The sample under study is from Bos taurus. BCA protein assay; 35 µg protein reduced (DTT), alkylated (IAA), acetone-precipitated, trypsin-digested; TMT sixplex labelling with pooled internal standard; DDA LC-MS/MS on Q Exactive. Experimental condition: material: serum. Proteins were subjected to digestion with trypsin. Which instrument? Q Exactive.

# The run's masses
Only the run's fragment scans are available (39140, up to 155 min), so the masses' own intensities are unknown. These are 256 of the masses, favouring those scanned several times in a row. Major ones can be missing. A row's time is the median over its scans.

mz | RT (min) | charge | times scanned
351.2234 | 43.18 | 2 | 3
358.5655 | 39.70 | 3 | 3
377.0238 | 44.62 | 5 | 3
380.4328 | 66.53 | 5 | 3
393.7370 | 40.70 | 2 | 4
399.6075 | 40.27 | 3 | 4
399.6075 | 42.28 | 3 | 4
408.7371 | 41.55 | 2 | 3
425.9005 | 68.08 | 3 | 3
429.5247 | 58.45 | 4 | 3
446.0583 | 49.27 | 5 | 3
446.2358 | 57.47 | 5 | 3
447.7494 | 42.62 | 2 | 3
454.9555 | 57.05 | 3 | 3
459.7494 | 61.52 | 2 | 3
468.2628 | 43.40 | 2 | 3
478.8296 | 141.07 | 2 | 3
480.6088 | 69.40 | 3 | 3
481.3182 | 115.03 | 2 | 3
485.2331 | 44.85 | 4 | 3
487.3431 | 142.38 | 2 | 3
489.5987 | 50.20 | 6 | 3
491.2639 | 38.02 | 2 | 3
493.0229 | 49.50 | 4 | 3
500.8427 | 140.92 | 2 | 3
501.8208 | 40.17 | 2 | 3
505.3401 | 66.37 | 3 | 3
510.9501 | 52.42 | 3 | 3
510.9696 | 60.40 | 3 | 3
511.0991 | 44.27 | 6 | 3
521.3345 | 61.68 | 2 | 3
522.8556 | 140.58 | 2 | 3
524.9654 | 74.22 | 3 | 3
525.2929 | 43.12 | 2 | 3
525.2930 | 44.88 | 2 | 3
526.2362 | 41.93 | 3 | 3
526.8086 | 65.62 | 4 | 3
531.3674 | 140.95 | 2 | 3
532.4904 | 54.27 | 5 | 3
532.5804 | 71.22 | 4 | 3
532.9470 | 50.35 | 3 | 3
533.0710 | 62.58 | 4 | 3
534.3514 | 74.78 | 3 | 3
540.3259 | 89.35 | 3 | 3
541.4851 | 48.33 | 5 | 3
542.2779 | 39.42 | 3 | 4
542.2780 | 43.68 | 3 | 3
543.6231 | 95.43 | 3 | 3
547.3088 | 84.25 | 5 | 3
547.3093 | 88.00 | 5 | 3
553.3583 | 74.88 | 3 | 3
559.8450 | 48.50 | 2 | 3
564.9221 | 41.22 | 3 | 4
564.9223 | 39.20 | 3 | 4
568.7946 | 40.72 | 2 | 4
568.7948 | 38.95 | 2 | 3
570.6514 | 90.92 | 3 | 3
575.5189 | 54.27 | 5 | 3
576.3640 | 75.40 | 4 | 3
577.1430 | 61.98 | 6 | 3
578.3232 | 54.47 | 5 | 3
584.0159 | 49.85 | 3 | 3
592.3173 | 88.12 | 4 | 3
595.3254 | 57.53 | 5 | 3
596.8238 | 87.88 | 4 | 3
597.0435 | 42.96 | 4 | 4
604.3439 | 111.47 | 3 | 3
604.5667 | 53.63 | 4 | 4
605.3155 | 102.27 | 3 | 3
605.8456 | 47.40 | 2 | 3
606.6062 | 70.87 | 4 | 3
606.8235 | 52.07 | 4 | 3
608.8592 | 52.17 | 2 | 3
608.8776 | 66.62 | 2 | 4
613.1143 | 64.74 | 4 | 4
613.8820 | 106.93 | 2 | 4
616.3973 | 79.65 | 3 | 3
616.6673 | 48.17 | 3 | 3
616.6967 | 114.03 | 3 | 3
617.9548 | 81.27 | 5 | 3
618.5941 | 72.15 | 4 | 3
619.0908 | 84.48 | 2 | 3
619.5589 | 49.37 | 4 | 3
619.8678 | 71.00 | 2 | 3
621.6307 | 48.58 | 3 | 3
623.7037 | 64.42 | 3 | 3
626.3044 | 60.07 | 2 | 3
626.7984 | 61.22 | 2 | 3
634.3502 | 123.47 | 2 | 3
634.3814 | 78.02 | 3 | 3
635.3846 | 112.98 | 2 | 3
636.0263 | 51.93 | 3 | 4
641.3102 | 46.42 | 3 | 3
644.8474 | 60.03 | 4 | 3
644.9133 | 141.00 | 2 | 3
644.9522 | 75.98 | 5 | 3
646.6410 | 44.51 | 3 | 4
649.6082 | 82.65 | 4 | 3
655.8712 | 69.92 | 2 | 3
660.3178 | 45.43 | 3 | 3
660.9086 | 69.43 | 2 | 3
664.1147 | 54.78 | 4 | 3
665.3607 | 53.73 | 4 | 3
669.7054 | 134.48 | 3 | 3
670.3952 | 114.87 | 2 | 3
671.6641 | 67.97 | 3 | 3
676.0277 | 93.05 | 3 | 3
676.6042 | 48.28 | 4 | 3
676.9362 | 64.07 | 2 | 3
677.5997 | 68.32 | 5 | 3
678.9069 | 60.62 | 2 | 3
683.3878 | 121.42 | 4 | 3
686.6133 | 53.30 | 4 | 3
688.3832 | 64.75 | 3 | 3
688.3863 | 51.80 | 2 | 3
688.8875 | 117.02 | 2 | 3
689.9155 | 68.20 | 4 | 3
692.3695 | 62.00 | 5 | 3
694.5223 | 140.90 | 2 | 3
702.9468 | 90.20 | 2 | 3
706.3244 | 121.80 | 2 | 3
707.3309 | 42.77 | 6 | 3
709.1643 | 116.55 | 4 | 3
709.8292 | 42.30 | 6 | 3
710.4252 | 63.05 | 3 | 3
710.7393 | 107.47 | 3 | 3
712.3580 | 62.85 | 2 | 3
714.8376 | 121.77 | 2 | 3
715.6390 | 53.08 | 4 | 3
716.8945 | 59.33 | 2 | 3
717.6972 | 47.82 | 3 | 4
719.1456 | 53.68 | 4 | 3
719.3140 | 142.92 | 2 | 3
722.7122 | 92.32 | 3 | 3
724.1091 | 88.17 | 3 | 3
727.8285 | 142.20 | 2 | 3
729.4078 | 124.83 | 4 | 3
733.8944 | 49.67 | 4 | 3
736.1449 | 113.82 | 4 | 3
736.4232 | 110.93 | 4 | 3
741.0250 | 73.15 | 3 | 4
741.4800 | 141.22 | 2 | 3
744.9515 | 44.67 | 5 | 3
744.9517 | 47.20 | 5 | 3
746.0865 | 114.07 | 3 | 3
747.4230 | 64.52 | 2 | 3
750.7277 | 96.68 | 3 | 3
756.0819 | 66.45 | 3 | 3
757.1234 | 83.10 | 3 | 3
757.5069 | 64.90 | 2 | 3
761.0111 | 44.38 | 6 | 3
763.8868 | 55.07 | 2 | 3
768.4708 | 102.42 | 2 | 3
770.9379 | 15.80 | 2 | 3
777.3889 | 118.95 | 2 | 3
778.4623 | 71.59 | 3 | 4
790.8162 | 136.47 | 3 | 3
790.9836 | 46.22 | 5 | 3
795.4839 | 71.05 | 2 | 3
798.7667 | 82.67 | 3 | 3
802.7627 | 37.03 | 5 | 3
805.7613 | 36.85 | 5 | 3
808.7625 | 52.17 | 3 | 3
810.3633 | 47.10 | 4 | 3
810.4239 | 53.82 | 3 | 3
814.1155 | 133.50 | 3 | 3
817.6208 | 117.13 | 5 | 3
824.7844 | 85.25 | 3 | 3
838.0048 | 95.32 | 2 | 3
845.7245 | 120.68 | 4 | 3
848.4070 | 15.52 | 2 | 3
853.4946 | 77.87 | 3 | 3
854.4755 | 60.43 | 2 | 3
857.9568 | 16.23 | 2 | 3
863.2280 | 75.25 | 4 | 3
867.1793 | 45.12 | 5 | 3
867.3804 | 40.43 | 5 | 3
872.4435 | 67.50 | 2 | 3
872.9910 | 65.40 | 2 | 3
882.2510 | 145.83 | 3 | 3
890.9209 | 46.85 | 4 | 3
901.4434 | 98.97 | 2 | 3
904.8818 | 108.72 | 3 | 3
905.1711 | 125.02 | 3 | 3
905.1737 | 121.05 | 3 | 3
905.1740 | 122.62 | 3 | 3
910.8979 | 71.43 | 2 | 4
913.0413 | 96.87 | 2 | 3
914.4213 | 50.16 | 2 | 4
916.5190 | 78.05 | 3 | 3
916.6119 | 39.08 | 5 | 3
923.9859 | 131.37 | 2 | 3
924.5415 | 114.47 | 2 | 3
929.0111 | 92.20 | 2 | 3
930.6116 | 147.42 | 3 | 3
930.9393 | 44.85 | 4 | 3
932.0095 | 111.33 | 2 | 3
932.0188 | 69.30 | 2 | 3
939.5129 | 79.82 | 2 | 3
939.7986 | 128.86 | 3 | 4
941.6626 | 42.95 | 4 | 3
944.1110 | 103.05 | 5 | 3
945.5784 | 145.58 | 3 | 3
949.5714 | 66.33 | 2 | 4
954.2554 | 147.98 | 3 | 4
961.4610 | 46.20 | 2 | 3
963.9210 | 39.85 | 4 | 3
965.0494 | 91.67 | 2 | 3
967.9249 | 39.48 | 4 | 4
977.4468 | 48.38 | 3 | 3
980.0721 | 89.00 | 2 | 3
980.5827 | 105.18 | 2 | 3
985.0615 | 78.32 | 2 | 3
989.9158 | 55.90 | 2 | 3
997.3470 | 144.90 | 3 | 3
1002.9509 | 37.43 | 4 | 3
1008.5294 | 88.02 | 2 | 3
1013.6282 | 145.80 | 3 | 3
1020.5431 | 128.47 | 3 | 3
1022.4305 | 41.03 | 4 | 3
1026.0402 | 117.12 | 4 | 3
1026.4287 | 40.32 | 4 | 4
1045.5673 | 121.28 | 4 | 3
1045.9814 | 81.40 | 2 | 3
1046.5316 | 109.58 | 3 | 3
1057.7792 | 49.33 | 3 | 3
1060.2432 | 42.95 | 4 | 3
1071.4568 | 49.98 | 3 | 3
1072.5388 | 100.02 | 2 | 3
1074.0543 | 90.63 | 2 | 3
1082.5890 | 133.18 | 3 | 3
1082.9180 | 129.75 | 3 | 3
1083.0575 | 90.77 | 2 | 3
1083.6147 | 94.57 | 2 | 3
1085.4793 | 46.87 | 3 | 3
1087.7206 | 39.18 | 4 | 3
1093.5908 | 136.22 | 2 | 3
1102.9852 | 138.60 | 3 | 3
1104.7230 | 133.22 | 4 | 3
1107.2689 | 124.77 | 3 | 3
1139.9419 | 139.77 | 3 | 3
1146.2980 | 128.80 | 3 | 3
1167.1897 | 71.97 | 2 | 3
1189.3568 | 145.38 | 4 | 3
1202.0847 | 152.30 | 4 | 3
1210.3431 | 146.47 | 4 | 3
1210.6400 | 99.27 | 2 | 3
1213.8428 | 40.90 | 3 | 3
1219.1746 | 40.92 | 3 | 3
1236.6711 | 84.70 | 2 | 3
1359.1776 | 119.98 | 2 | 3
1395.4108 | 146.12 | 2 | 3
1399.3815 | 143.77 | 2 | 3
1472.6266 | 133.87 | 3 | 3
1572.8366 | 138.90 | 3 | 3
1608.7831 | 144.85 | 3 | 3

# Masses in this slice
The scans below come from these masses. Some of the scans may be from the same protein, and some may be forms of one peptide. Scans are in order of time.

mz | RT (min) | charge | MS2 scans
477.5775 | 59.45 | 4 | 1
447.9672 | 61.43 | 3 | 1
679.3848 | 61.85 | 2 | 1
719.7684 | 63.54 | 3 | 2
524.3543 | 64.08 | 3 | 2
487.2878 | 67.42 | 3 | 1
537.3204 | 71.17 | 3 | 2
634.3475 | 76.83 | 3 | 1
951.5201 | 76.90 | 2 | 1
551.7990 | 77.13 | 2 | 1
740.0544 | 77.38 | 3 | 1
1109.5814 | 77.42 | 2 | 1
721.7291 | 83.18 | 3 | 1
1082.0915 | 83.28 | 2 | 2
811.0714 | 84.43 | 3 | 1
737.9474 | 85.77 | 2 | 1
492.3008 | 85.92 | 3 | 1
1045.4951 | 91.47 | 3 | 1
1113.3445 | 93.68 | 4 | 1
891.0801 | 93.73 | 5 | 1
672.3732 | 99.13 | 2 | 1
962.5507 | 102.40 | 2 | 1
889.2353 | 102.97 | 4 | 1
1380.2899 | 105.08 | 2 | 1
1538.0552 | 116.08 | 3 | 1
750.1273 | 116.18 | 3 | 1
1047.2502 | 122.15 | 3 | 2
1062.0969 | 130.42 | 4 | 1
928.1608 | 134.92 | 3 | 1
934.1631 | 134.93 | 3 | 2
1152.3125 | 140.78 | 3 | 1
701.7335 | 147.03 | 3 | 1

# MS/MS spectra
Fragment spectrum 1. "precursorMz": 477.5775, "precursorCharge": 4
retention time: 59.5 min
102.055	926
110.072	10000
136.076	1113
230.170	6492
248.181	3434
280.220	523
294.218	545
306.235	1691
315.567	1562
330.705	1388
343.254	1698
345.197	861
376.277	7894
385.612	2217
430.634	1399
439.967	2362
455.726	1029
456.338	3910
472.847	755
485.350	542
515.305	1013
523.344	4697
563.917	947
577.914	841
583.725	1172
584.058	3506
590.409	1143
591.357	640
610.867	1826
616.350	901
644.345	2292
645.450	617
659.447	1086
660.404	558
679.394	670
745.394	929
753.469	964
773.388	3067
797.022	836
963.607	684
Sequence: (tmt)-K(tmt)K(tmt)PIYITK(tmt) (98%)
From: Pregnancy zone protein (LOC506828, F1MJK3)
Explained peaks: 136.076: immonium Y; 230.170: intact tag; 294.218: b1^2; 315.567: b2^3; 376.277: y1; 385.612: b4^3; 439.967: b5^3; 472.847: b2^2; 577.914: b4^2; 590.409: y3; 659.447: b5^2; 753.469: y4; 963.607: y6
Likely interfering peptide: (tmt)-DLGEEHFK(tmt) (3+), giving 515.305: b3; 523.344: y2; 644.345: b4; 660.404: y3; 773.388: b5

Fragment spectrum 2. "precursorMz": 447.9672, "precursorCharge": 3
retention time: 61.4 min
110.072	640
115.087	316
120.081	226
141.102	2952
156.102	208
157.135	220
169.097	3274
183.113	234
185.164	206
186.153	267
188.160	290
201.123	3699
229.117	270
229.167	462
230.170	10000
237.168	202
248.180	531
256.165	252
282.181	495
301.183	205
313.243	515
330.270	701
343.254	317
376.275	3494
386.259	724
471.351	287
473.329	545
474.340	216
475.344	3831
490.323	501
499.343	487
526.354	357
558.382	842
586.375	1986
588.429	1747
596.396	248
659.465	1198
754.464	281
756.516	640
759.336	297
Sequence: DLK(tmt)PAIVK(tmt) (99%)
From: Alpha-2-macroglobulin (A2M, Q7SIH1)
Explained peaks: 141.102: internal-PA-28; 169.097: internal-PA; 201.123: a2; 229.117: b2; 230.170: intact tag; 282.181: internal-PAI; 376.275: y1; 471.351: internal-LK(tmt); 475.344: y2; 526.354: internal-K(tmt)PA; 558.382: a3; 586.375: b3; 588.429: y3; 659.465: y4; 754.464: b5; 756.516: y5

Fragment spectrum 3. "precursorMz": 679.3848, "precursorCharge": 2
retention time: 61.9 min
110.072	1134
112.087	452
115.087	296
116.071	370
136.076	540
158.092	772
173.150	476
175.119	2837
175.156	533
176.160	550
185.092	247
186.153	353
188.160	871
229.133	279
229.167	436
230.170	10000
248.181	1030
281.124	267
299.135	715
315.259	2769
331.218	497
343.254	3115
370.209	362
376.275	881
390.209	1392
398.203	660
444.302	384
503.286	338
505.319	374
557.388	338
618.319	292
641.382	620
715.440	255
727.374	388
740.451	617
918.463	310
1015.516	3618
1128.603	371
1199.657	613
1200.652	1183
Sequence: (tmt)-LPSNVVEGSAR (99%)
From: Pregnancy zone protein (LOC506828, F1MJK3)
Explained peaks: 112.087: immonium R-17; 158.092: y1-17; 175.119: y1; 185.092: internal-PS; 229.133: y2-17; 230.170: intact tag; 281.124: internal-PSN-18; 299.135: internal-PSN; 315.259: a1; 343.254: b1; 390.209: y4; 398.203: internal-PSNV; 618.319: y6; 641.382: b4; 740.451: b5; 918.463: y9; 1015.516: y10

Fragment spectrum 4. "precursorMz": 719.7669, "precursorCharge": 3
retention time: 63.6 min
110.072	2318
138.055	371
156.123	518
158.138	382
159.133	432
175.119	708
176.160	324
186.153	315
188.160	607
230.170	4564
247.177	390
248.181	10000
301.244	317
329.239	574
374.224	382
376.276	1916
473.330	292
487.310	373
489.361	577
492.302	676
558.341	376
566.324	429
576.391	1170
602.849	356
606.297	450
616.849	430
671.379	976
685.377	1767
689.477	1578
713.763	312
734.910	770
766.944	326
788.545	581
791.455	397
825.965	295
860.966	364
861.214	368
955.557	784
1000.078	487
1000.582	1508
Sequence: (tmt)-ARGSIAQSETHVLSIK(tmt) with an M+2 precursor (80%)
From: Pregnancy zone protein (LOC506828, F1MJK3), if the peptide is right
Explained peaks: 110.072: immonium H; 230.170: intact tag; 376.276: y1; 489.361: y2; 576.391: y3; 689.477: y4; 788.545: y5; 1000.582: b8

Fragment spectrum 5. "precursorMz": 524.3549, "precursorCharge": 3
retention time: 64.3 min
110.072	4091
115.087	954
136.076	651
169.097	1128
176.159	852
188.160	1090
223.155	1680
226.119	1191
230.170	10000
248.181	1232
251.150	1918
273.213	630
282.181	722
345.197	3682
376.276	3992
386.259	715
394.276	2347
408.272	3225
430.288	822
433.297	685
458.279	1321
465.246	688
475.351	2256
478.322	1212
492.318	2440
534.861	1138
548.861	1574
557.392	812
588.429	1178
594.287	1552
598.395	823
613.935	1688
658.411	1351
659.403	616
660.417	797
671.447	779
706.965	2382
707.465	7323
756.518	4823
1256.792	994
Against scan 2, the neutral mass is about 229.16 Da heavier. The peaks in common include scan 2's y1, y3 and y5. Moved by the same mass: that scan's b2 to 458.279.
Sequence: (tmt)-DLK(tmt)PAIVK(tmt) (99%)
From: Alpha-2-macroglobulin (A2M, Q7SIH1)
Explained peaks: 230.170: intact tag; 282.181: internal-PAI; 345.197: b1; 376.276: y1; 408.272: b3^2; 430.288: a2; 458.279: b2; 492.318: b5^2; 548.861: b6^2; 557.392: y6^2; 588.429: y3; 598.395: b7^2; 613.935: y7^2; 756.518: y5

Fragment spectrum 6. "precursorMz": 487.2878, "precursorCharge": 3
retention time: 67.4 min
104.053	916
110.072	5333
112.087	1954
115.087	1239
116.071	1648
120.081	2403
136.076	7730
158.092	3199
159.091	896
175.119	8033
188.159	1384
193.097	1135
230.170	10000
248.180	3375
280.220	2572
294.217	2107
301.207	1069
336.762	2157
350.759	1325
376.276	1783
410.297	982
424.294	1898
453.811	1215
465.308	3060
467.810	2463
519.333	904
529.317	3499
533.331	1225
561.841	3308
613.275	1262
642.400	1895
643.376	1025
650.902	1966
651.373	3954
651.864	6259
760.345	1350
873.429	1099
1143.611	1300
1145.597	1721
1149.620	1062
Sequence: (tmt)-K(tmt)IFSMGYR (99%)
From: Pregnancy zone protein (LOC506828, F1MJK3)
Explained peaks: 104.053: immonium M; 112.087: immonium R-17; 120.081: immonium F; 136.076: immonium Y; 158.092: y1-17; 175.119: y1; 230.170: intact tag; 294.217: b1^2; 350.759: b2^2; 424.294: b3^2; 467.810: b4^2; 533.331: b5^2; 561.841: b6^2; 613.275: y5; 643.376: b7^2; 760.345: y6; 873.429: y7

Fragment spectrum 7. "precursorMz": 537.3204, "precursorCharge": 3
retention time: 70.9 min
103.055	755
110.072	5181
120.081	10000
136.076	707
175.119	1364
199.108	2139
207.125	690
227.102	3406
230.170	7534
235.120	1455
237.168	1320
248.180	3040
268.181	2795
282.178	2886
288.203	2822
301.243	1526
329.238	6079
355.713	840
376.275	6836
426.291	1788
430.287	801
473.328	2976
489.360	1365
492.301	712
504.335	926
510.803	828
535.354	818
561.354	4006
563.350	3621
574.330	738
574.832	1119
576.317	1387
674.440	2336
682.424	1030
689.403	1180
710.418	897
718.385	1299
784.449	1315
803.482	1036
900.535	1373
Sequence: (tmt)-VPHFPEIGQK(tmt) (99%)
From: Pregnancy zone protein (LOC506828, F1MJK3)
Explained peaks: 110.072: immonium H; 120.081: immonium F; 199.108: internal-PE-28; 207.125: internal-PH-28; 227.102: internal-PE; 230.170: intact tag; 235.120: internal-PH; 282.178: b3^2; 301.243: a1; 329.238: b1; 355.713: b4^2; 376.275: y1; 426.291: b2; 504.335: y2; 535.354: a3; 561.354: y3; 563.350: b3; 674.440: y4; 682.424: a4; 710.418: b4; 803.482: y5; 900.535: y6

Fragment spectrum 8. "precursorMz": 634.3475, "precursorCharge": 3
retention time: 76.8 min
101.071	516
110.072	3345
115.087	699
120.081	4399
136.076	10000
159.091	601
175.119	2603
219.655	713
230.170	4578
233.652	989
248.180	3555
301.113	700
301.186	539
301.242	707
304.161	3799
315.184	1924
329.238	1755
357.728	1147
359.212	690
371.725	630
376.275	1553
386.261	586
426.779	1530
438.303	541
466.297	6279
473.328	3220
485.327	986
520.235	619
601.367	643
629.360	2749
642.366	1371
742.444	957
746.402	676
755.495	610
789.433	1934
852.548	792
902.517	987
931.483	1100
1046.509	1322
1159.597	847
Sequence: (tmt)-VHYILN(deam)GQILTDER (99%)
From: Pregnancy zone protein (LOC506828, F1MJK3)
Explained peaks: 101.071: immonium Q; 110.072: immonium H; 136.076: immonium Y; 175.119: y1; 230.170: intact tag; 233.652: b2^2; 301.113: internal-N(deam)GQ; 301.242: a1; 304.161: y2; 315.184: b3^2; 329.238: b1; 371.725: b4^2; 438.303: a2; 466.297: b2; 520.235: y4; 601.367: a3; 629.360: b3; 742.444: b4; 746.402: y6; 931.483: y8; 1046.509: y9; 1159.597: y10

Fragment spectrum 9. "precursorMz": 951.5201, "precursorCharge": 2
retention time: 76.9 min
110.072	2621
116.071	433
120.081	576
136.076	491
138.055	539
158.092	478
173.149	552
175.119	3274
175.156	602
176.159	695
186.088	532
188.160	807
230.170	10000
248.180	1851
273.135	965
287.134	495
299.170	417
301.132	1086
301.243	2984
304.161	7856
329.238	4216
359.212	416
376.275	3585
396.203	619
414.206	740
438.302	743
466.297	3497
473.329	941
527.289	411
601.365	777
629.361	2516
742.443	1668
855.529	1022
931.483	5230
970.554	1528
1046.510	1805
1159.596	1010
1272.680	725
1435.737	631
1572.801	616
Sequence: (tmt)-VHYILN(deam)GQILTDER with an M+1 precursor (90%)
From: Pregnancy zone protein (LOC506828, F1MJK3)
Explained peaks: 110.072: immonium H; 136.076: immonium Y; 158.092: y1-17; 175.119: y1; 186.088: internal-GQ; 230.170: intact tag; 287.134: y2-17; 299.170: internal-GQI; 301.243: a1; 304.161: y2; 329.238: b1; 438.302: a2; 466.297: b2; 601.365: a3; 629.361: b3; 742.443: b4; 855.529: b5; 931.483: y8; 970.554: b6; 1046.510: y9; 1159.596: y10; 1272.680: y11; 1435.737: y12; 1572.801: y13

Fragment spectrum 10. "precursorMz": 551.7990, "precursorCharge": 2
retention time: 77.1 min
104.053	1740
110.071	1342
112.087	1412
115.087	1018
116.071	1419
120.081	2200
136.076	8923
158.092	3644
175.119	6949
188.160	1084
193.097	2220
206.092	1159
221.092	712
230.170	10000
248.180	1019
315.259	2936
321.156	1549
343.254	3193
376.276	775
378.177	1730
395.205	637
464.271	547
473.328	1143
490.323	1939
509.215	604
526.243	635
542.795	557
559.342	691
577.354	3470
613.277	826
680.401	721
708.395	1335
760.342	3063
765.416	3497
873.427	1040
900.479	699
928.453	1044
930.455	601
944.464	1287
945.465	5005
Relative to scan 6, the neutral mass is about 357.26 Da lighter. Shared peaks include that scan's y1, y5 and y6.
Sequence: (tmt)-IFSMGYR (99%)
From: Pregnancy zone protein (LOC506828, F1MJK3)
Explained peaks: 104.053: immonium M; 112.087: immonium R-17; 120.081: immonium F; 136.076: immonium Y; 158.092: y1-17; 175.119: y1; 193.097: internal-GY-28; 221.092: internal-GY; 230.170: intact tag; 315.259: a1; 321.156: y2-17; 343.254: b1; 378.177: y3-17; 395.205: y3; 490.323: b2; 509.215: y4-17; 526.243: y4; 542.795: precursor-18^2; 559.342: b3-18; 577.354: b3; 613.277: y5; 680.401: a4; 708.395: b4; 760.342: y6; 765.416: b5

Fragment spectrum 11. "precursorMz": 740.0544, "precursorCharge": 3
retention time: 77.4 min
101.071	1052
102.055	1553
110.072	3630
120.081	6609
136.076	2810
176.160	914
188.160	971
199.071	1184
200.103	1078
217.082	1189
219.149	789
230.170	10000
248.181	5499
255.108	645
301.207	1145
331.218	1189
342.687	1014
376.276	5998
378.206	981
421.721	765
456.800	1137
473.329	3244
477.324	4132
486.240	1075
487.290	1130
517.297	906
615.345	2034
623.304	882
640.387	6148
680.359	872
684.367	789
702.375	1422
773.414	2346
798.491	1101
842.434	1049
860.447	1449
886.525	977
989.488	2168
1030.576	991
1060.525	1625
Sequence: (tmt)-AWQSASEAQGSFVYTK(tmt) (99%)
From: Pregnancy zone protein (LOC506828, F1MJK3)
Explained peaks: 101.071: immonium Q; 102.055: immonium E; 120.081: immonium F; 136.076: immonium Y; 199.071: internal-SE-18; 200.103: internal-AQ; 217.082: internal-SE; 230.170: intact tag; 301.207: b1; 376.276: y1; 477.324: y2; 487.290: b2; 615.345: b3; 640.387: y3; 684.367: b4-18; 702.375: b4; 773.414: b5; 842.434: b6-18; 860.447: b6; 886.525: y5; 989.488: b7; 1030.576: y7; 1060.525: b8

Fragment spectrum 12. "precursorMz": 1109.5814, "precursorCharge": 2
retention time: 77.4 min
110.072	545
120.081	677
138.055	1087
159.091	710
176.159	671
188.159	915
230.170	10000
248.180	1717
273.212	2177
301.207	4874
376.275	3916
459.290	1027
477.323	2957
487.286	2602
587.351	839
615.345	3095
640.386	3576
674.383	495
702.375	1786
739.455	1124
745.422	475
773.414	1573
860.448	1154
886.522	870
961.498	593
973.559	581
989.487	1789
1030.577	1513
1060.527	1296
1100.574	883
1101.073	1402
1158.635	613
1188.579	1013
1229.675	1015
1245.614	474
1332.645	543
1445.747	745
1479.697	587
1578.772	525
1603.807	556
Same neutral mass as scan 11, at another charge and at about the same time. The peaks in common include that scan's b6, b7, b8, y1, y2, y3, y5 and y7.
Sequence: (tmt)-AWQSASEAQGSFVYTK(tmt) (99%)
From: Pregnancy zone protein (LOC506828, F1MJK3)
Explained peaks: 120.081: immonium F; 159.091: immonium W; 230.170: intact tag; 273.212: a1; 301.207: b1; 376.275: y1; 459.290: a2; 477.323: y2; 487.286: b2; 587.351: a3; 615.345: b3; 640.386: y3; 674.383: a4; 702.375: b4; 739.455: y4; 745.422: a5; 773.414: b5; 860.448: b6; 886.522: y5; 961.498: a7; 973.559: y6; 989.487: b7; 1030.577: y7; 1060.527: b8; 1100.574: precursor-18^2; 1101.073: precursor-17^2; 1158.635: y8; 1188.579: b9; 1229.675: y9; 1245.614: b10; 1332.645: b11; 1445.747: y11; 1479.697: b12; 1578.772: b13; 1603.807: y13

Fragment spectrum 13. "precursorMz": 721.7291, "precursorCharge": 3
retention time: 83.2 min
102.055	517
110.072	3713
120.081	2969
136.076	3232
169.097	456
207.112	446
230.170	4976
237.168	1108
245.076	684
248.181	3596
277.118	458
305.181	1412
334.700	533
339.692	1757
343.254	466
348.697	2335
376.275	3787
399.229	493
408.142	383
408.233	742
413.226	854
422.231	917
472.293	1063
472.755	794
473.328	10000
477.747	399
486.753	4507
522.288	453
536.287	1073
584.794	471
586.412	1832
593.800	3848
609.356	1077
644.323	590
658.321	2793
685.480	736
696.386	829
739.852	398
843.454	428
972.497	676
Sequence: (tmt)-IEHSFEVDEYVLPK(tmt) (99%)
From: Pregnancy zone protein (LOC506828, F1MJK3)
Explained peaks: 102.055: immonium E; 110.072: immonium H; 120.081: immonium F; 136.076: immonium Y; 230.170: intact tag; 237.168: y2^2; 245.076: internal-DE; 277.118: internal-FE; 305.181: b3^2; 339.692: b4-18^2; 343.254: b1; 348.697: b4^2; 376.275: y1; 408.142: internal-DEY; 413.226: b5-18^2; 422.231: b5^2; 472.293: b2; 473.328: y2; 477.747: b6-18^2; 486.753: b6^2; 536.287: b7^2; 584.794: b8-18^2; 586.412: y3; 593.800: b8^2; 609.356: b3; 658.321: b9^2; 685.480: y4; 696.386: b4; 739.852: b10^2; 843.454: b5; 972.497: b6

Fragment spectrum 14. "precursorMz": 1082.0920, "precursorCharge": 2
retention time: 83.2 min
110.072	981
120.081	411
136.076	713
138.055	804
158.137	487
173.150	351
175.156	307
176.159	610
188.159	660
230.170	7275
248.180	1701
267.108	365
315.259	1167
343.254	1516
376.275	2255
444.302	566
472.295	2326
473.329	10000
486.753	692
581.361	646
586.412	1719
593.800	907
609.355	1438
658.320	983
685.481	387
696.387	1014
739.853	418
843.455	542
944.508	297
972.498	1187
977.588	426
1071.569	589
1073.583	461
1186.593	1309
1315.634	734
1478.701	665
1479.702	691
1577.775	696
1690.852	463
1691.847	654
Same neutral mass as scan 13, in a different charge state and at about the same time. Shared peaks include scan 13's b6, b8^2, b9^2, b10^2, y1, y2, y3 and y4.
Sequence: (tmt)-IEHSFEVDEYVLPK(tmt) (99%)
From: Pregnancy zone protein (LOC506828, F1MJK3)
Explained peaks: 110.072: immonium H; 120.081: immonium F; 136.076: immonium Y; 230.170: intact tag; 267.108: internal-EH; 315.259: a1; 343.254: b1; 376.275: y1; 444.302: a2; 472.295: b2; 473.329: y2; 581.361: a3; 586.412: y3; 593.800: b8^2; 609.355: b3; 658.320: b9^2; 685.481: y4; 696.387: b4; 739.853: b10^2; 843.455: b5; 944.508: a6; 972.498: b6; 977.588: y6; 1071.569: b7; 1073.583: precursor-17^2; 1186.593: b8; 1315.634: b9; 1478.701: b10; 1479.702: b10 isotope; 1577.775: b11; 1690.852: b12; 1691.847: b12 isotope

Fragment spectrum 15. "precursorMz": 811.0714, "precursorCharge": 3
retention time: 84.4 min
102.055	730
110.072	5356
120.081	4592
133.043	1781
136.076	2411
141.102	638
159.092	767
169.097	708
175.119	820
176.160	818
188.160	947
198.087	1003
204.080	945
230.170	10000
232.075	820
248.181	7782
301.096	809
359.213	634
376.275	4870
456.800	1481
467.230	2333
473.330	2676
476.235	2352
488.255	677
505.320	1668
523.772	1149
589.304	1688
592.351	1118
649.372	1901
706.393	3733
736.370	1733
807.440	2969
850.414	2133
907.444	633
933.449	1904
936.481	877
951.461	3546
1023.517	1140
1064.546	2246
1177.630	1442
Sequence: (tmt)-EETFNTLLC(cam)ASETGGSEK(tmt) (99%)
From: Pregnancy zone protein (LOC506828, F1MJK3)
Explained peaks: 102.055: immonium E; 120.081: immonium F; 133.043: immonium C(cam); 204.080: internal-C(cam)A-28; 230.170: intact tag; 232.075: internal-C(cam)A; 359.213: b1; 376.275: y1; 488.255: b2; 505.320: y2; 589.304: b3; 592.351: y3; 649.372: y4; 706.393: y5; 736.370: b4; 807.440: y6; 850.414: b5; 933.449: b6-18; 936.481: y7; 951.461: b6; 1023.517: y8; 1064.546: b7; 1177.630: b8

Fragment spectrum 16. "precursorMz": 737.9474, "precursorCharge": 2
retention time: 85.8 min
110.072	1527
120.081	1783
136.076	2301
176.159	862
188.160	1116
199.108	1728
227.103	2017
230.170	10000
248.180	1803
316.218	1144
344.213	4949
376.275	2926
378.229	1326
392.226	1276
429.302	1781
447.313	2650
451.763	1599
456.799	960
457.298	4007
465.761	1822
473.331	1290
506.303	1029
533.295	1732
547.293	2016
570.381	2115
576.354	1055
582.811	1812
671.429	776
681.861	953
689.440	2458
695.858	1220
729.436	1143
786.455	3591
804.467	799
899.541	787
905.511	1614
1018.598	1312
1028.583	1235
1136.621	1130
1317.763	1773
Sequence: (tmt)-NLLTDLEAK(tmt) (99%)
From: Pregnancy zone protein (LOC506828, F1MJK3)
Explained peaks: 230.170: intact tag; 316.218: a1; 344.213: b1; 376.275: y1; 429.302: a2; 447.313: y2; 457.298: b2; 570.381: b3; 576.354: y3; 671.429: b4; 689.440: y4; 729.436: precursor-17^2; 786.455: b5; 804.467: y5; 899.541: b6; 905.511: y6; 1018.598: y7; 1028.583: b7

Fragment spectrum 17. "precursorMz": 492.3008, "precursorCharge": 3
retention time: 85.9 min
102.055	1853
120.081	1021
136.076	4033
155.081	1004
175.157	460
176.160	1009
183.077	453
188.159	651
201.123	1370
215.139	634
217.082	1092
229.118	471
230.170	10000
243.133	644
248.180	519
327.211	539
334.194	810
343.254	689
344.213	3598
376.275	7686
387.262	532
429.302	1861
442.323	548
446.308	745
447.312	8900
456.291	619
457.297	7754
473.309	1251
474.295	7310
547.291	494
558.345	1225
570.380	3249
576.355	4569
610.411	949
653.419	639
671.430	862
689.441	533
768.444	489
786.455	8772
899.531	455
The same neutral mass as scan 16, at another charge and at about the same time. Shared peaks include that scan's b3, b4, b5, b6, y1, y2, y3 and y4.
Sequence: (tmt)-NLLTDLEAK(tmt) (99%)
From: Pregnancy zone protein (LOC506828, F1MJK3)
Explained peaks: 102.055: immonium E; 201.123: internal-DL-28; 215.139: internal-LT; 217.082: internal-TD; 229.118: internal-DL; 230.170: intact tag; 243.133: internal-LE; 344.213: b1; 376.275: y1; 429.302: a2; 447.312: y2; 457.297: b2; 558.345: y3-18; 570.380: b3; 576.355: y3; 653.419: b4-18; 671.430: b4; 689.441: y4; 768.444: b5-18; 786.455: b5; 899.531: b6

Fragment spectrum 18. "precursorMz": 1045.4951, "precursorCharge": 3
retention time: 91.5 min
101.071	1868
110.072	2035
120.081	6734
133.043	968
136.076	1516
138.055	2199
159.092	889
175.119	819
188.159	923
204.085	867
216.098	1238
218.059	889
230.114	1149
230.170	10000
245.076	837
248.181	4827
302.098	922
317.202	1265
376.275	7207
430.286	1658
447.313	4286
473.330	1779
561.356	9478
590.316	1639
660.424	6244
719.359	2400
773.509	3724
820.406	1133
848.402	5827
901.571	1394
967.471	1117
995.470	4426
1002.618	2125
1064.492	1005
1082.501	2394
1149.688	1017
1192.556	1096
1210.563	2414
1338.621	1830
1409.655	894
Sequence: (tmt)-SIC(cam)EEFSQQADDEGC(cam)FTQLVNAK(tmt) (99%)
From: Pregnancy zone protein (LOC506828, F1MJK3)
Explained peaks: 101.071: immonium Q; 120.081: immonium F; 133.043: immonium C(cam); 216.098: internal-SQ; 218.059: internal-GC(cam); 230.114: internal-TQ; 230.170: intact tag; 245.076: internal-DE; 302.098: internal-ADD; 317.202: b1; 376.275: y1; 430.286: b2; 447.313: y2; 561.356: y3; 590.316: b3; 660.424: y4; 719.359: b4; 773.509: y5; 820.406: a5; 848.402: b5; 901.571: y6; 967.471: a6; 995.470: b6; 1002.618: y7; 1064.492: b7-18; 1082.501: b7; 1149.688: y8; 1192.556: b8-18; 1210.563: b8; 1338.621: b9; 1409.655: b10

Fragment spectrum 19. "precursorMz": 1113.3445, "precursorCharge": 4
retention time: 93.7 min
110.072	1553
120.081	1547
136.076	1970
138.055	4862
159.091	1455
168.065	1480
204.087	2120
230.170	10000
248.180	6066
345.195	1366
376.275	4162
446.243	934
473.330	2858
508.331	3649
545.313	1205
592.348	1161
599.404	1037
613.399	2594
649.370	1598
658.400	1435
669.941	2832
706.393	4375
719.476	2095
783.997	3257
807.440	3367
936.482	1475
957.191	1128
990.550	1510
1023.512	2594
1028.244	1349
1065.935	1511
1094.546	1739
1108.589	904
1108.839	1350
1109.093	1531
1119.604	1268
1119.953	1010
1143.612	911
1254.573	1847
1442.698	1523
Compared with scan 15, the neutral mass is about 2019.16 Da heavier. Shared peaks include scan 15's y1, y3, y4, y5, y6, y7 and y8.
Sequence: (tmt)-DTVIK(tmt)PLLVEPEGIEREETFN(deam)TLLC(cam)ASETGGSEK(tmt) (60%); alternatively (tmt)-DTVIK(tmt)PLLVEPEGIEREETFNTLLC(cam)ASETGGSEK(tmt) with an M+1 precursor (20%); alternatively (tmt)-DTVIK(tmt)PLLVEPEGIER(cit)EETFNTLLC(cam)ASETGGSEK(tmt) (5%)
From: Pregnancy zone protein (LOC506828, F1MJK3)
Explained peaks (first sequence): 120.081: immonium F; 230.170: intact tag; 345.195: b1; 376.275: y1; 446.243: b2; 508.331: b5^2; 545.313: b3; 592.348: y3; 613.399: b7^2; 649.370: y4; 658.400: b4; 669.941: b8^2; 706.393: y5; 719.476: b9^2; 783.997: b10^2; 807.440: y6; 936.482: y7; 957.191: b21^3; 1023.512: y8; 1094.546: y9; 1108.839: precursor-18^4; 1109.093: precursor-17^4; 1119.604: b25^3; 1254.573: y10; 1442.698: y24^2

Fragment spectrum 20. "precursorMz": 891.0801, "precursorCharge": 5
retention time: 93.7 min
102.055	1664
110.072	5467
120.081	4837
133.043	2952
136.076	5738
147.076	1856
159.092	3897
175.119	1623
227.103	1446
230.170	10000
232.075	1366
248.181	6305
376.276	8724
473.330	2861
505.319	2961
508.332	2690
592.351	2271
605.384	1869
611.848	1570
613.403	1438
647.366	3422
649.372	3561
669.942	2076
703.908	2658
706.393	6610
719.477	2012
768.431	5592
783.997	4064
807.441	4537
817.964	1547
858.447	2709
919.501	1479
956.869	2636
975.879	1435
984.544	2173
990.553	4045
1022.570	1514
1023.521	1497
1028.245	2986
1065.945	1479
Sequence: (tmt)-DTVIK(tmt)PLLVEPEGIEREETFNTLLC(cam)ASETGGSEK(tmt) with an M+2 precursor (80%); alternatively (tmt)-DTVIK(tmt)PLLVEPEGIEREETFN(deam)TLLC(cam)ASETGGSEK(tmt) with an M+1 precursor (5%)
From: Pregnancy zone protein (LOC506828, F1MJK3)
Explained peaks (first sequence): 102.055: immonium E; 120.081: immonium F; 133.043: immonium C(cam); 227.103: internal-EP; 230.170: intact tag; 232.075: internal-C(cam)A; 376.276: y1; 505.319: y2; 508.332: b5^2; 592.351: y3; 613.403: b7^2; 649.372: y4; 669.942: b8^2; 706.393: y5; 719.477: b9^2; 783.997: b10^2; 807.441: y6; 956.869: b21^3; 990.553: b22^3; 1023.521: y8; 1028.245: b23^3; 1065.945: b24^3

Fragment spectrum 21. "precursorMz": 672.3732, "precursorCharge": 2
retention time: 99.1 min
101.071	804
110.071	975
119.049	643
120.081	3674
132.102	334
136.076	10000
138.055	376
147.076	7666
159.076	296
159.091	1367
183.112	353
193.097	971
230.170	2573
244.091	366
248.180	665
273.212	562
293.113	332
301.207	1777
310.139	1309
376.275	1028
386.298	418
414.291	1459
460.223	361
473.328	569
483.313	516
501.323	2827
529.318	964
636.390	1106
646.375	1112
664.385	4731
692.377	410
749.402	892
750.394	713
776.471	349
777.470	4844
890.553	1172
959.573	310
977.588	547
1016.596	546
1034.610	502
Sequence: (tmt)-AISYLISGYQ (99%)
From: Pregnancy zone protein (LOC506828, F1MJK3)
Explained peaks: 101.071: immonium Q; 136.076: immonium Y; 147.076: y1; 230.170: intact tag; 273.212: a1; 293.113: y2-17; 301.207: b1; 310.139: y2; 386.298: a2; 414.291: b2; 473.328: a3; 483.313: b3-18; 501.323: b3; 636.390: a4; 646.375: b4-18; 664.385: b4; 777.470: b5; 890.553: b6; 959.573: b7-18; 977.588: b7; 1016.596: b8-18; 1034.610: b8

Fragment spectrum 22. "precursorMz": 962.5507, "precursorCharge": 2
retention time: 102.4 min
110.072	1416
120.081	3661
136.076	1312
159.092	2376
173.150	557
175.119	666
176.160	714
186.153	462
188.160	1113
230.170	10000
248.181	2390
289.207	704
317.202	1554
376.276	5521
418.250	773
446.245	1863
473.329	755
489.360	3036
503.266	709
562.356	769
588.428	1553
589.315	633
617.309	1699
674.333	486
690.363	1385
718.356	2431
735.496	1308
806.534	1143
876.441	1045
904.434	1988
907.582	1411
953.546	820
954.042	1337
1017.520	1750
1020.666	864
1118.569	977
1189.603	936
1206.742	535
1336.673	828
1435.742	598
Sequence: (tmt)-SQ(deam)GNTWLTAFVLK(tmt) (99%)
From: Pregnancy zone protein (LOC506828, F1MJK3)
Explained peaks: 120.081: immonium F; 159.092: immonium W; 230.170: intact tag; 289.207: a1; 317.202: b1; 376.276: y1; 418.250: a2; 446.245: b2; 489.360: y2; 503.266: b3; 588.428: y3; 589.315: a4; 617.309: b4; 690.363: a5; 718.356: b5; 735.496: y4; 806.534: y5; 876.441: a6; 904.434: b6; 907.582: y6; 953.546: precursor-18^2; 954.042: precursor-17^2; 1017.520: b7; 1020.666: y7; 1118.569: b8; 1189.603: b9; 1206.742: y8; 1336.673: b10; 1435.742: b11

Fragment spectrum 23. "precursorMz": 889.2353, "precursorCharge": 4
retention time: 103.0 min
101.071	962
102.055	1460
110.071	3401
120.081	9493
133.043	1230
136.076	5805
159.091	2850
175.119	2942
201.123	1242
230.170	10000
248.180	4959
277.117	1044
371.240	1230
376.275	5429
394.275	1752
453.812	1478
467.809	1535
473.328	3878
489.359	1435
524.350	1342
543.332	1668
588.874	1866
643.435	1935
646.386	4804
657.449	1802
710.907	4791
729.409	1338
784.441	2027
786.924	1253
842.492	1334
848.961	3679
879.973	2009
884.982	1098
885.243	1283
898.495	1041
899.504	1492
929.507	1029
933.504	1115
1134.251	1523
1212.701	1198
Sequence: (tmt)-K(tmt)ISFLEDEFEVSVC(cam)SLYTYGK(tmt)PVR (99%)
From: Pregnancy zone protein (LOC506828, F1MJK3)
Explained peaks: 102.055: immonium E; 120.081: immonium F; 133.043: immonium C(cam); 136.076: immonium Y; 175.119: y1; 201.123: internal-IS; 230.170: intact tag; 277.117: internal-EF; 371.240: y3; 394.275: b3^2; 467.809: b4^2; 524.350: b5^2; 588.874: b6^2; 646.386: b7^2; 710.907: b8^2; 784.441: b9^2; 786.924: y11^2; 848.961: b10^2; 879.973: y13^2; 884.982: precursor-17^4; 898.495: b11^2; 929.507: y14^2; 933.504: b12-17^2; 1212.701: y8

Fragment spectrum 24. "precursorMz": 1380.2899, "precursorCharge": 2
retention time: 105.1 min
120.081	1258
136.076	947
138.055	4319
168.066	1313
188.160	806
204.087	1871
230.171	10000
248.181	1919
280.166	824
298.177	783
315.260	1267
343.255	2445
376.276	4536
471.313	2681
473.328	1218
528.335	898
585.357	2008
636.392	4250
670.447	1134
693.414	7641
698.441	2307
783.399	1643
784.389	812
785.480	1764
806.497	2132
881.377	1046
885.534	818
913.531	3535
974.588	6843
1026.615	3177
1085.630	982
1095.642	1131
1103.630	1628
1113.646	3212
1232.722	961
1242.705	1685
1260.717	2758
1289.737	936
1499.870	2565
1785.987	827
Sequence: (tmt)-LQGGLSQLSFPLSVEPALGPYK(tmt) (99%)
From: Pregnancy zone protein (LOC506828, F1MJK3)
Explained peaks: 120.081: immonium F; 136.076: immonium Y; 230.171: intact tag; 280.166: internal-PLS-18; 298.177: internal-PLS; 315.260: a1; 343.255: b1; 376.276: y1; 471.313: b2; 528.335: b3; 585.357: b4; 636.392: y3; 670.447: a5; 693.414: y4; 698.441: b5; 785.480: b6; 806.497: y5; 885.534: a7; 913.531: b7; 974.588: y7; 1026.615: b8; 1085.630: y8-18; 1095.642: b9-18; 1103.630: y8; 1113.646: b9; 1232.722: a10; 1242.705: b10-18; 1260.717: b10; 1289.737: y10; 1499.870: y12; 1785.987: b15

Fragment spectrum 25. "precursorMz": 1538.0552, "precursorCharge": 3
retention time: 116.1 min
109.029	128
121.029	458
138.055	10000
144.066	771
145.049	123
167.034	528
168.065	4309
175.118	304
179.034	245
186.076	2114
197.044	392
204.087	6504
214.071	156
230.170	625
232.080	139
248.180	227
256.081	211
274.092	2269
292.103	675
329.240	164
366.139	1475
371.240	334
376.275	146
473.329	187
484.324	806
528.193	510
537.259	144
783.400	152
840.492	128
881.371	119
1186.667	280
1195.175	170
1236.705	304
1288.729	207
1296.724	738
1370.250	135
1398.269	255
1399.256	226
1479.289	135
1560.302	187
Sequence: (tmt)-VTN(HexNAc4Hex6Fuc1NeuAc1)ETLTLTFTVLQDIPVR with an M+1 precursor (90%)
From: Alpha-2-macroglobulin (A2M, Q7SIH1)
Explained peaks: 138.055: HexNAc fragment oxonium; 144.066: HexNAc fragment oxonium; 168.065: HexNAc-2H2O oxonium; 175.118: y1; 186.076: HexNAc-H2O oxonium; 204.087: HexNAc oxonium; 230.170: intact tag; 274.092: NeuAc-H2O oxonium; 292.103: NeuAc oxonium; 329.240: b1; 366.139: HexHexNAc oxonium; 371.240: y3; 484.324: y4; 528.193: Hex2HexNAc oxonium; 840.492: y7; 1195.175: Y0^2; 1288.729: y11; 1296.724: Y1^2; 1398.269: Y2^2; 1479.289: Y3^2; 1560.302: Y4^2

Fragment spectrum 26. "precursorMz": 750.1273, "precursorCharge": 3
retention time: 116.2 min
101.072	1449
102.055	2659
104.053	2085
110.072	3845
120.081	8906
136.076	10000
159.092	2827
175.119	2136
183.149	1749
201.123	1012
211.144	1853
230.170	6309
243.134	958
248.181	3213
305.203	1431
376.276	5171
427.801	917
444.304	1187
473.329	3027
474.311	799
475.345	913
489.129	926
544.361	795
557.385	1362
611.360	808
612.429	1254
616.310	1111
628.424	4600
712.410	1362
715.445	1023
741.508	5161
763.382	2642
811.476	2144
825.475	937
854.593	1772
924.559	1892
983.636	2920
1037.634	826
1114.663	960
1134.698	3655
Sequence: (tmt)-ITIALLEMPLLVTHSIVR (99%)
From: Pregnancy zone protein (LOC506828, F1MJK3)
Explained peaks: 102.055: immonium E; 104.053: immonium M; 110.072: immonium H; 175.119: y1; 230.170: intact tag; 444.304: b2; 474.311: y4; 557.385: b3; 611.360: y5; 628.424: b4; 712.410: y6; 741.508: b5; 811.476: y7; 854.593: b6; 924.559: y8; 983.636: b7; 1037.634: y9; 1114.663: b8; 1134.698: y10

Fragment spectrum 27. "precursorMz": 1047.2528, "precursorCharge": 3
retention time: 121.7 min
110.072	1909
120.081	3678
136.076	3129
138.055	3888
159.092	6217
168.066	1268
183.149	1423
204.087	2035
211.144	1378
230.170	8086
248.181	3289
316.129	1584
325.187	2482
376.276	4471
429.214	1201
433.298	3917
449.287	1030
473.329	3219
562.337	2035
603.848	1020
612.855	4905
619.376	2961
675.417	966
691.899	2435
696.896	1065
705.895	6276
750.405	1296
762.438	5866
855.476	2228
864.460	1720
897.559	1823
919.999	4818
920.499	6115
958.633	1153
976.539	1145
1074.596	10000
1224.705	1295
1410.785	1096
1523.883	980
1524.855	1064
Sequence: (tmt)-K(tmt)YFPETWIWELIPLDMWGK(tmt) (99%)
From: Pregnancy zone protein (LOC506828, F1MJK3)
Explained peaks: 120.081: immonium F; 136.076: immonium Y; 159.092: immonium W; 183.149: internal-IP-28; 211.144: internal-IP; 230.170: intact tag; 316.129: internal-WE; 376.276: y1; 429.214: internal-IWE; 433.298: y2; 449.287: b3^2; 562.337: b5^2; 603.848: b6-18^2; 612.855: b6^2; 619.376: y3; 696.896: b7-18^2; 705.895: b7^2; 762.438: b8^2; 855.476: b9^2; 897.559: b3; 919.999: b10^2; 920.499: b10^2 isotope; 976.539: b11^2; 1224.705: b6; 1410.785: b7

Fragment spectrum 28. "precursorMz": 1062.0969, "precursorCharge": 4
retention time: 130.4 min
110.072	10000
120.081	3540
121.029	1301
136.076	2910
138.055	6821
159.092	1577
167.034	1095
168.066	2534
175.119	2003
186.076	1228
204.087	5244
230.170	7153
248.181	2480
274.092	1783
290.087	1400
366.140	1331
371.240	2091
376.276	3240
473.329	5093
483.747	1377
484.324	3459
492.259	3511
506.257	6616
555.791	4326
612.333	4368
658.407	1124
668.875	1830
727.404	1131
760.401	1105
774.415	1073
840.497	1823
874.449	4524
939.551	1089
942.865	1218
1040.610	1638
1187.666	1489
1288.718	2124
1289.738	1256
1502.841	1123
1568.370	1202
Sequence: (tmt)-TEVSNNHVLIYLDK(tmt)VTNETLTLTFTVLQDIPVR with an M+1 precursor (85%)
From: Alpha-2-macroglobulin (A2M, Q7SIH1)
Explained peaks: 110.072: immonium H; 120.081: immonium F; 136.076: immonium Y; 175.119: y1; 230.170: intact tag; 371.240: y3; 484.324: y4; 506.257: b7^2; 555.791: b8^2; 612.333: b9^2; 668.875: b10^2; 727.404: y6; 760.401: b5; 840.497: y7; 874.449: b6; 939.551: y8; 1040.610: y9; 1187.666: y10; 1288.718: y11; 1502.841: y13

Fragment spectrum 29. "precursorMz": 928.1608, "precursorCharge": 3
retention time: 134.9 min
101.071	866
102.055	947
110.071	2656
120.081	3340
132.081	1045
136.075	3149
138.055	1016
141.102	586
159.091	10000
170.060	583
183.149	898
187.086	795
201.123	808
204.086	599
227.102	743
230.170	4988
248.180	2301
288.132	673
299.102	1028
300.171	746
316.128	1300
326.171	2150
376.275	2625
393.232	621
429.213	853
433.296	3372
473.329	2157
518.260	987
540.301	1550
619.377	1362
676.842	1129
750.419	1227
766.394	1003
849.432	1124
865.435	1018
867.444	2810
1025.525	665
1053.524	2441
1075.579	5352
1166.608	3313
Against scan 27, the neutral mass is about 357.28 Da lighter. Shared peaks include scan 27's y1, y2 and y3. Moved by the same mass: that scan's b6 to 867.444 (b5 here), b7 to 1053.524 (b6 here).
Sequence: (tmt)-YFPETWIWELIPLDMWGK(tmt) (99%)
From: Pregnancy zone protein (LOC506828, F1MJK3)
Explained peaks: 102.055: immonium E; 120.081: immonium F; 136.075: immonium Y; 159.091: immonium W; 227.102: internal-PE; 230.170: intact tag; 288.132: internal-TW; 300.171: internal-WI; 316.128: internal-WE; 326.171: internal-PLD; 376.275: y1; 393.232: b1; 429.213: internal-IWE; 433.296: y2; 540.301: b2; 619.377: y3; 750.419: y4; 766.394: b4; 849.432: b5-18; 865.435: y5; 867.444: b5; 1025.525: a6; 1053.524: b6; 1075.579: y7; 1166.608: b7

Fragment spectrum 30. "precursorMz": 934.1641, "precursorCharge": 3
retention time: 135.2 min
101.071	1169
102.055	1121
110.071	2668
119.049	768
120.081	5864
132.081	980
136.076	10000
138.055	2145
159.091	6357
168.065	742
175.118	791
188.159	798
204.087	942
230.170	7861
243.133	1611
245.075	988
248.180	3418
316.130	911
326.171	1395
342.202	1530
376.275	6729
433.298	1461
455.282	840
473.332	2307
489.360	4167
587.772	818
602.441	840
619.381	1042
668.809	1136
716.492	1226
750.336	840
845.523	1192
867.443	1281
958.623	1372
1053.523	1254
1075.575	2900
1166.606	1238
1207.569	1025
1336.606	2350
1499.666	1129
Sequence: (tmt)-YFPETWIWELIPLDM(ox)WGK(tmt) with an M+2 precursor (50%); alternatively (tmt)-YFPETWIW(ox)ELIPLDMWGK(tmt) with an M+2 precursor (25%)
From: Pregnancy zone protein (LOC506828, F1MJK3), if the peptide is right
Explained peaks (first sequence): 102.055: immonium E; 120.081: immonium F; 136.076: immonium Y; 159.091: immonium W; 230.170: intact tag; 243.133: internal-EL; 316.130: internal-WE; 326.171: internal-PLD; 376.275: y1; 433.298: y2; 619.381: y3; 867.443: b5; 1053.523: b6; 1166.606: b7

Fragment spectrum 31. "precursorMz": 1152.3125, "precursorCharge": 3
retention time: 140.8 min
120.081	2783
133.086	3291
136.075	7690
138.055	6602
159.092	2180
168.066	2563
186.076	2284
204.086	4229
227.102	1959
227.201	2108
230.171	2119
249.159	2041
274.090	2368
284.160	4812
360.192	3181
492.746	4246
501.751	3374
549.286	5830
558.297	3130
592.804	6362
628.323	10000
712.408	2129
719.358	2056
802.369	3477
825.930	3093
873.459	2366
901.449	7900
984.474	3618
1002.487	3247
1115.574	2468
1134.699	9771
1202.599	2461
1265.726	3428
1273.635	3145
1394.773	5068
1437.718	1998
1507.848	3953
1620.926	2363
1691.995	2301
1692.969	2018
Sequence: (tmt)-GGVDDEVTLSAYITIALLEMPLLVTHSIVR (90%)
From: Pregnancy zone protein (LOC506828, F1MJK3)
Explained peaks: 136.075: immonium Y; 558.297: b4; 712.408: y6; 802.369: b6; 901.449: b7; 984.474: b8-18; 1002.487: b8; 1115.574: b9; 1134.699: y10; 1202.599: b10; 1265.726: y11; 1273.635: b11; 1394.773: y12; 1507.848: y13; 1620.926: y14; 1691.995: y15

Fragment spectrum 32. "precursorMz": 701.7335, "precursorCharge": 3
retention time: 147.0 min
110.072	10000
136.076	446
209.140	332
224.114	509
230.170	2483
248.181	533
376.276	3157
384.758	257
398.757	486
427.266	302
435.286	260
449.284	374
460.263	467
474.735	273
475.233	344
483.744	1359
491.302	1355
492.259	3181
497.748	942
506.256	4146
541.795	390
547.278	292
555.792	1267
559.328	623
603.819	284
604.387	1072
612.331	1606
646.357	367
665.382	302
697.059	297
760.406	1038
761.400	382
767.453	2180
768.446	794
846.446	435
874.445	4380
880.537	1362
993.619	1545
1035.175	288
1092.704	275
Sequence: (tmt)-TEVSNNHVLIYLDK(tmt) (99%)
From: Alpha-2-macroglobulin (A2M, Q7SIH1)
Explained peaks: 110.072: immonium H; 136.076: immonium Y; 230.170: intact tag; 376.276: y1; 460.263: b2; 491.302: y2; 497.748: b7-17^2; 506.256: b7^2; 547.278: b8-17^2; 555.792: b8^2; 559.328: b3; 603.819: b9-17^2; 604.387: y3; 612.331: b9^2; 646.357: b4; 760.406: b5; 767.453: y4; 874.445: b6; 880.537: y5; 993.619: y6

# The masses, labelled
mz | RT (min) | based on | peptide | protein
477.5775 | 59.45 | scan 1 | (tmt)-K(tmt)K(tmt)PIYITK(tmt) | Pregnancy zone protein (F1MJK3)
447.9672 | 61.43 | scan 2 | DLK(tmt)PAIVK(tmt) | A2M
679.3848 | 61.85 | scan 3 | (tmt)-LPSNVVEGSAR | Pregnancy zone protein (F1MJK3)
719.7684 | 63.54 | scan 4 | (tmt)-ARGSIAQSETHVLSIK(tmt) with an M+2 precursor (uncertain) | Pregnancy zone protein (F1MJK3), if the peptide is right
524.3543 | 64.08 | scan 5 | (tmt)-DLK(tmt)PAIVK(tmt) | A2M
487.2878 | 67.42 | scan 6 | (tmt)-K(tmt)IFSMGYR | Pregnancy zone protein (F1MJK3)
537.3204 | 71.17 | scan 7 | (tmt)-VPHFPEIGQK(tmt) | Pregnancy zone protein (F1MJK3)
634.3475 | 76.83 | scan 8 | (tmt)-VHYILN(deam)GQILTDER | Pregnancy zone protein (F1MJK3)
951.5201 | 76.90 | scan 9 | (tmt)-VHYILN(deam)GQILTDER with an M+1 precursor | Pregnancy zone protein (F1MJK3)
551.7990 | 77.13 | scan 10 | (tmt)-IFSMGYR | Pregnancy zone protein (F1MJK3)
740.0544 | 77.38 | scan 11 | (tmt)-AWQSASEAQGSFVYTK(tmt) | Pregnancy zone protein (F1MJK3)
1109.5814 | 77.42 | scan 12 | (tmt)-AWQSASEAQGSFVYTK(tmt) | Pregnancy zone protein (F1MJK3)
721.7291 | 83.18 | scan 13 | (tmt)-IEHSFEVDEYVLPK(tmt) | Pregnancy zone protein (F1MJK3)
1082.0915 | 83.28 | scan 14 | (tmt)-IEHSFEVDEYVLPK(tmt) | Pregnancy zone protein (F1MJK3)
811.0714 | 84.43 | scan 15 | (tmt)-EETFNTLLC(cam)ASETGGSEK(tmt) | Pregnancy zone protein (F1MJK3)
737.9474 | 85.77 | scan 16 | (tmt)-NLLTDLEAK(tmt) | Pregnancy zone protein (F1MJK3)
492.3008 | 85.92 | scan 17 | (tmt)-NLLTDLEAK(tmt) | Pregnancy zone protein (F1MJK3)
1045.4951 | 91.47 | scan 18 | (tmt)-SIC(cam)EEFSQQADDEGC(cam)FTQLVNAK(tmt) | Pregnancy zone protein (F1MJK3)
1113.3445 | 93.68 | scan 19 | (tmt)-DTVIK(tmt)PLLVEPEGIEREETFN(deam)TLLC(cam)ASETGGSEK(tmt) (modification uncertain) | Pregnancy zone protein (F1MJK3)
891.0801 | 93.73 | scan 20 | (tmt)-DTVIK(tmt)PLLVEPEGIEREETFNTLLC(cam)ASETGGSEK(tmt) with an M+2 precursor (uncertain) | Pregnancy zone protein (F1MJK3)
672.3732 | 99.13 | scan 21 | (tmt)-AISYLISGYQ | Pregnancy zone protein (F1MJK3)
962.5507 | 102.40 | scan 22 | (tmt)-SQ(deam)GNTWLTAFVLK(tmt) | Pregnancy zone protein (F1MJK3)
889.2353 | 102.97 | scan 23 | (tmt)-K(tmt)ISFLEDEFEVSVC(cam)SLYTYGK(tmt)PVR | Pregnancy zone protein (F1MJK3)
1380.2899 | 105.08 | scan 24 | (tmt)-LQGGLSQLSFPLSVEPALGPYK(tmt) | Pregnancy zone protein (F1MJK3)
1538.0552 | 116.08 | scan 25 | (tmt)-VTN(HexNAc4Hex6Fuc1NeuAc1)ETLTLTFTVLQDIPVR with an M+1 precursor | A2M
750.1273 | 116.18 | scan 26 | (tmt)-ITIALLEMPLLVTHSIVR | Pregnancy zone protein (F1MJK3)
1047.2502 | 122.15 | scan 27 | (tmt)-K(tmt)YFPETWIWELIPLDMWGK(tmt) | Pregnancy zone protein (F1MJK3)
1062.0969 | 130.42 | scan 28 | (tmt)-TEVSNNHVLIYLDK(tmt)VTNETLTLTFTVLQDIPVR with an M+1 precursor | A2M
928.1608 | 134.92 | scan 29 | (tmt)-YFPETWIWELIPLDMWGK(tmt) | Pregnancy zone protein (F1MJK3)
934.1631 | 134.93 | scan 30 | (tmt)-YFPETWIWELIPLDM(ox)WGK(tmt) with an M+2 precursor (uncertain) | Pregnancy zone protein (F1MJK3), if the peptide is right
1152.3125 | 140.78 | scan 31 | (tmt)-GGVDDEVTLSAYITIALLEMPLLVTHSIVR | Pregnancy zone protein (F1MJK3)
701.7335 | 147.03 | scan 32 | (tmt)-TEVSNNHVLIYLDK(tmt) | A2M

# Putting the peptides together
- Scans 1, 3, 6, 7, 8, 9, 10, 11, 12, 13, 14, 15, 16, 17, 18, 19, 20, 21, 22, 23, 24, 26, 27, 29 and 31: 20 peptides of Pregnancy zone protein (LOC506828, F1MJK3). These scans cover residues 71-79, 112-119, 178-199, 210-223, 233-256, 281-303, 474-487, 622-629, 748-766, 902-945, 950-960, 1019-1028, 1050-1062, 1108-1137 and 1146-1161 of its 1491 residues. Scans 4 and 30 may belong here too.
- Scans 2, 5, 25, 28 and 32: 4 peptides of Alpha-2-macroglobulin (A2M, Q7SIH1). These scans cover residues 1444-1484 of its 1510 residues.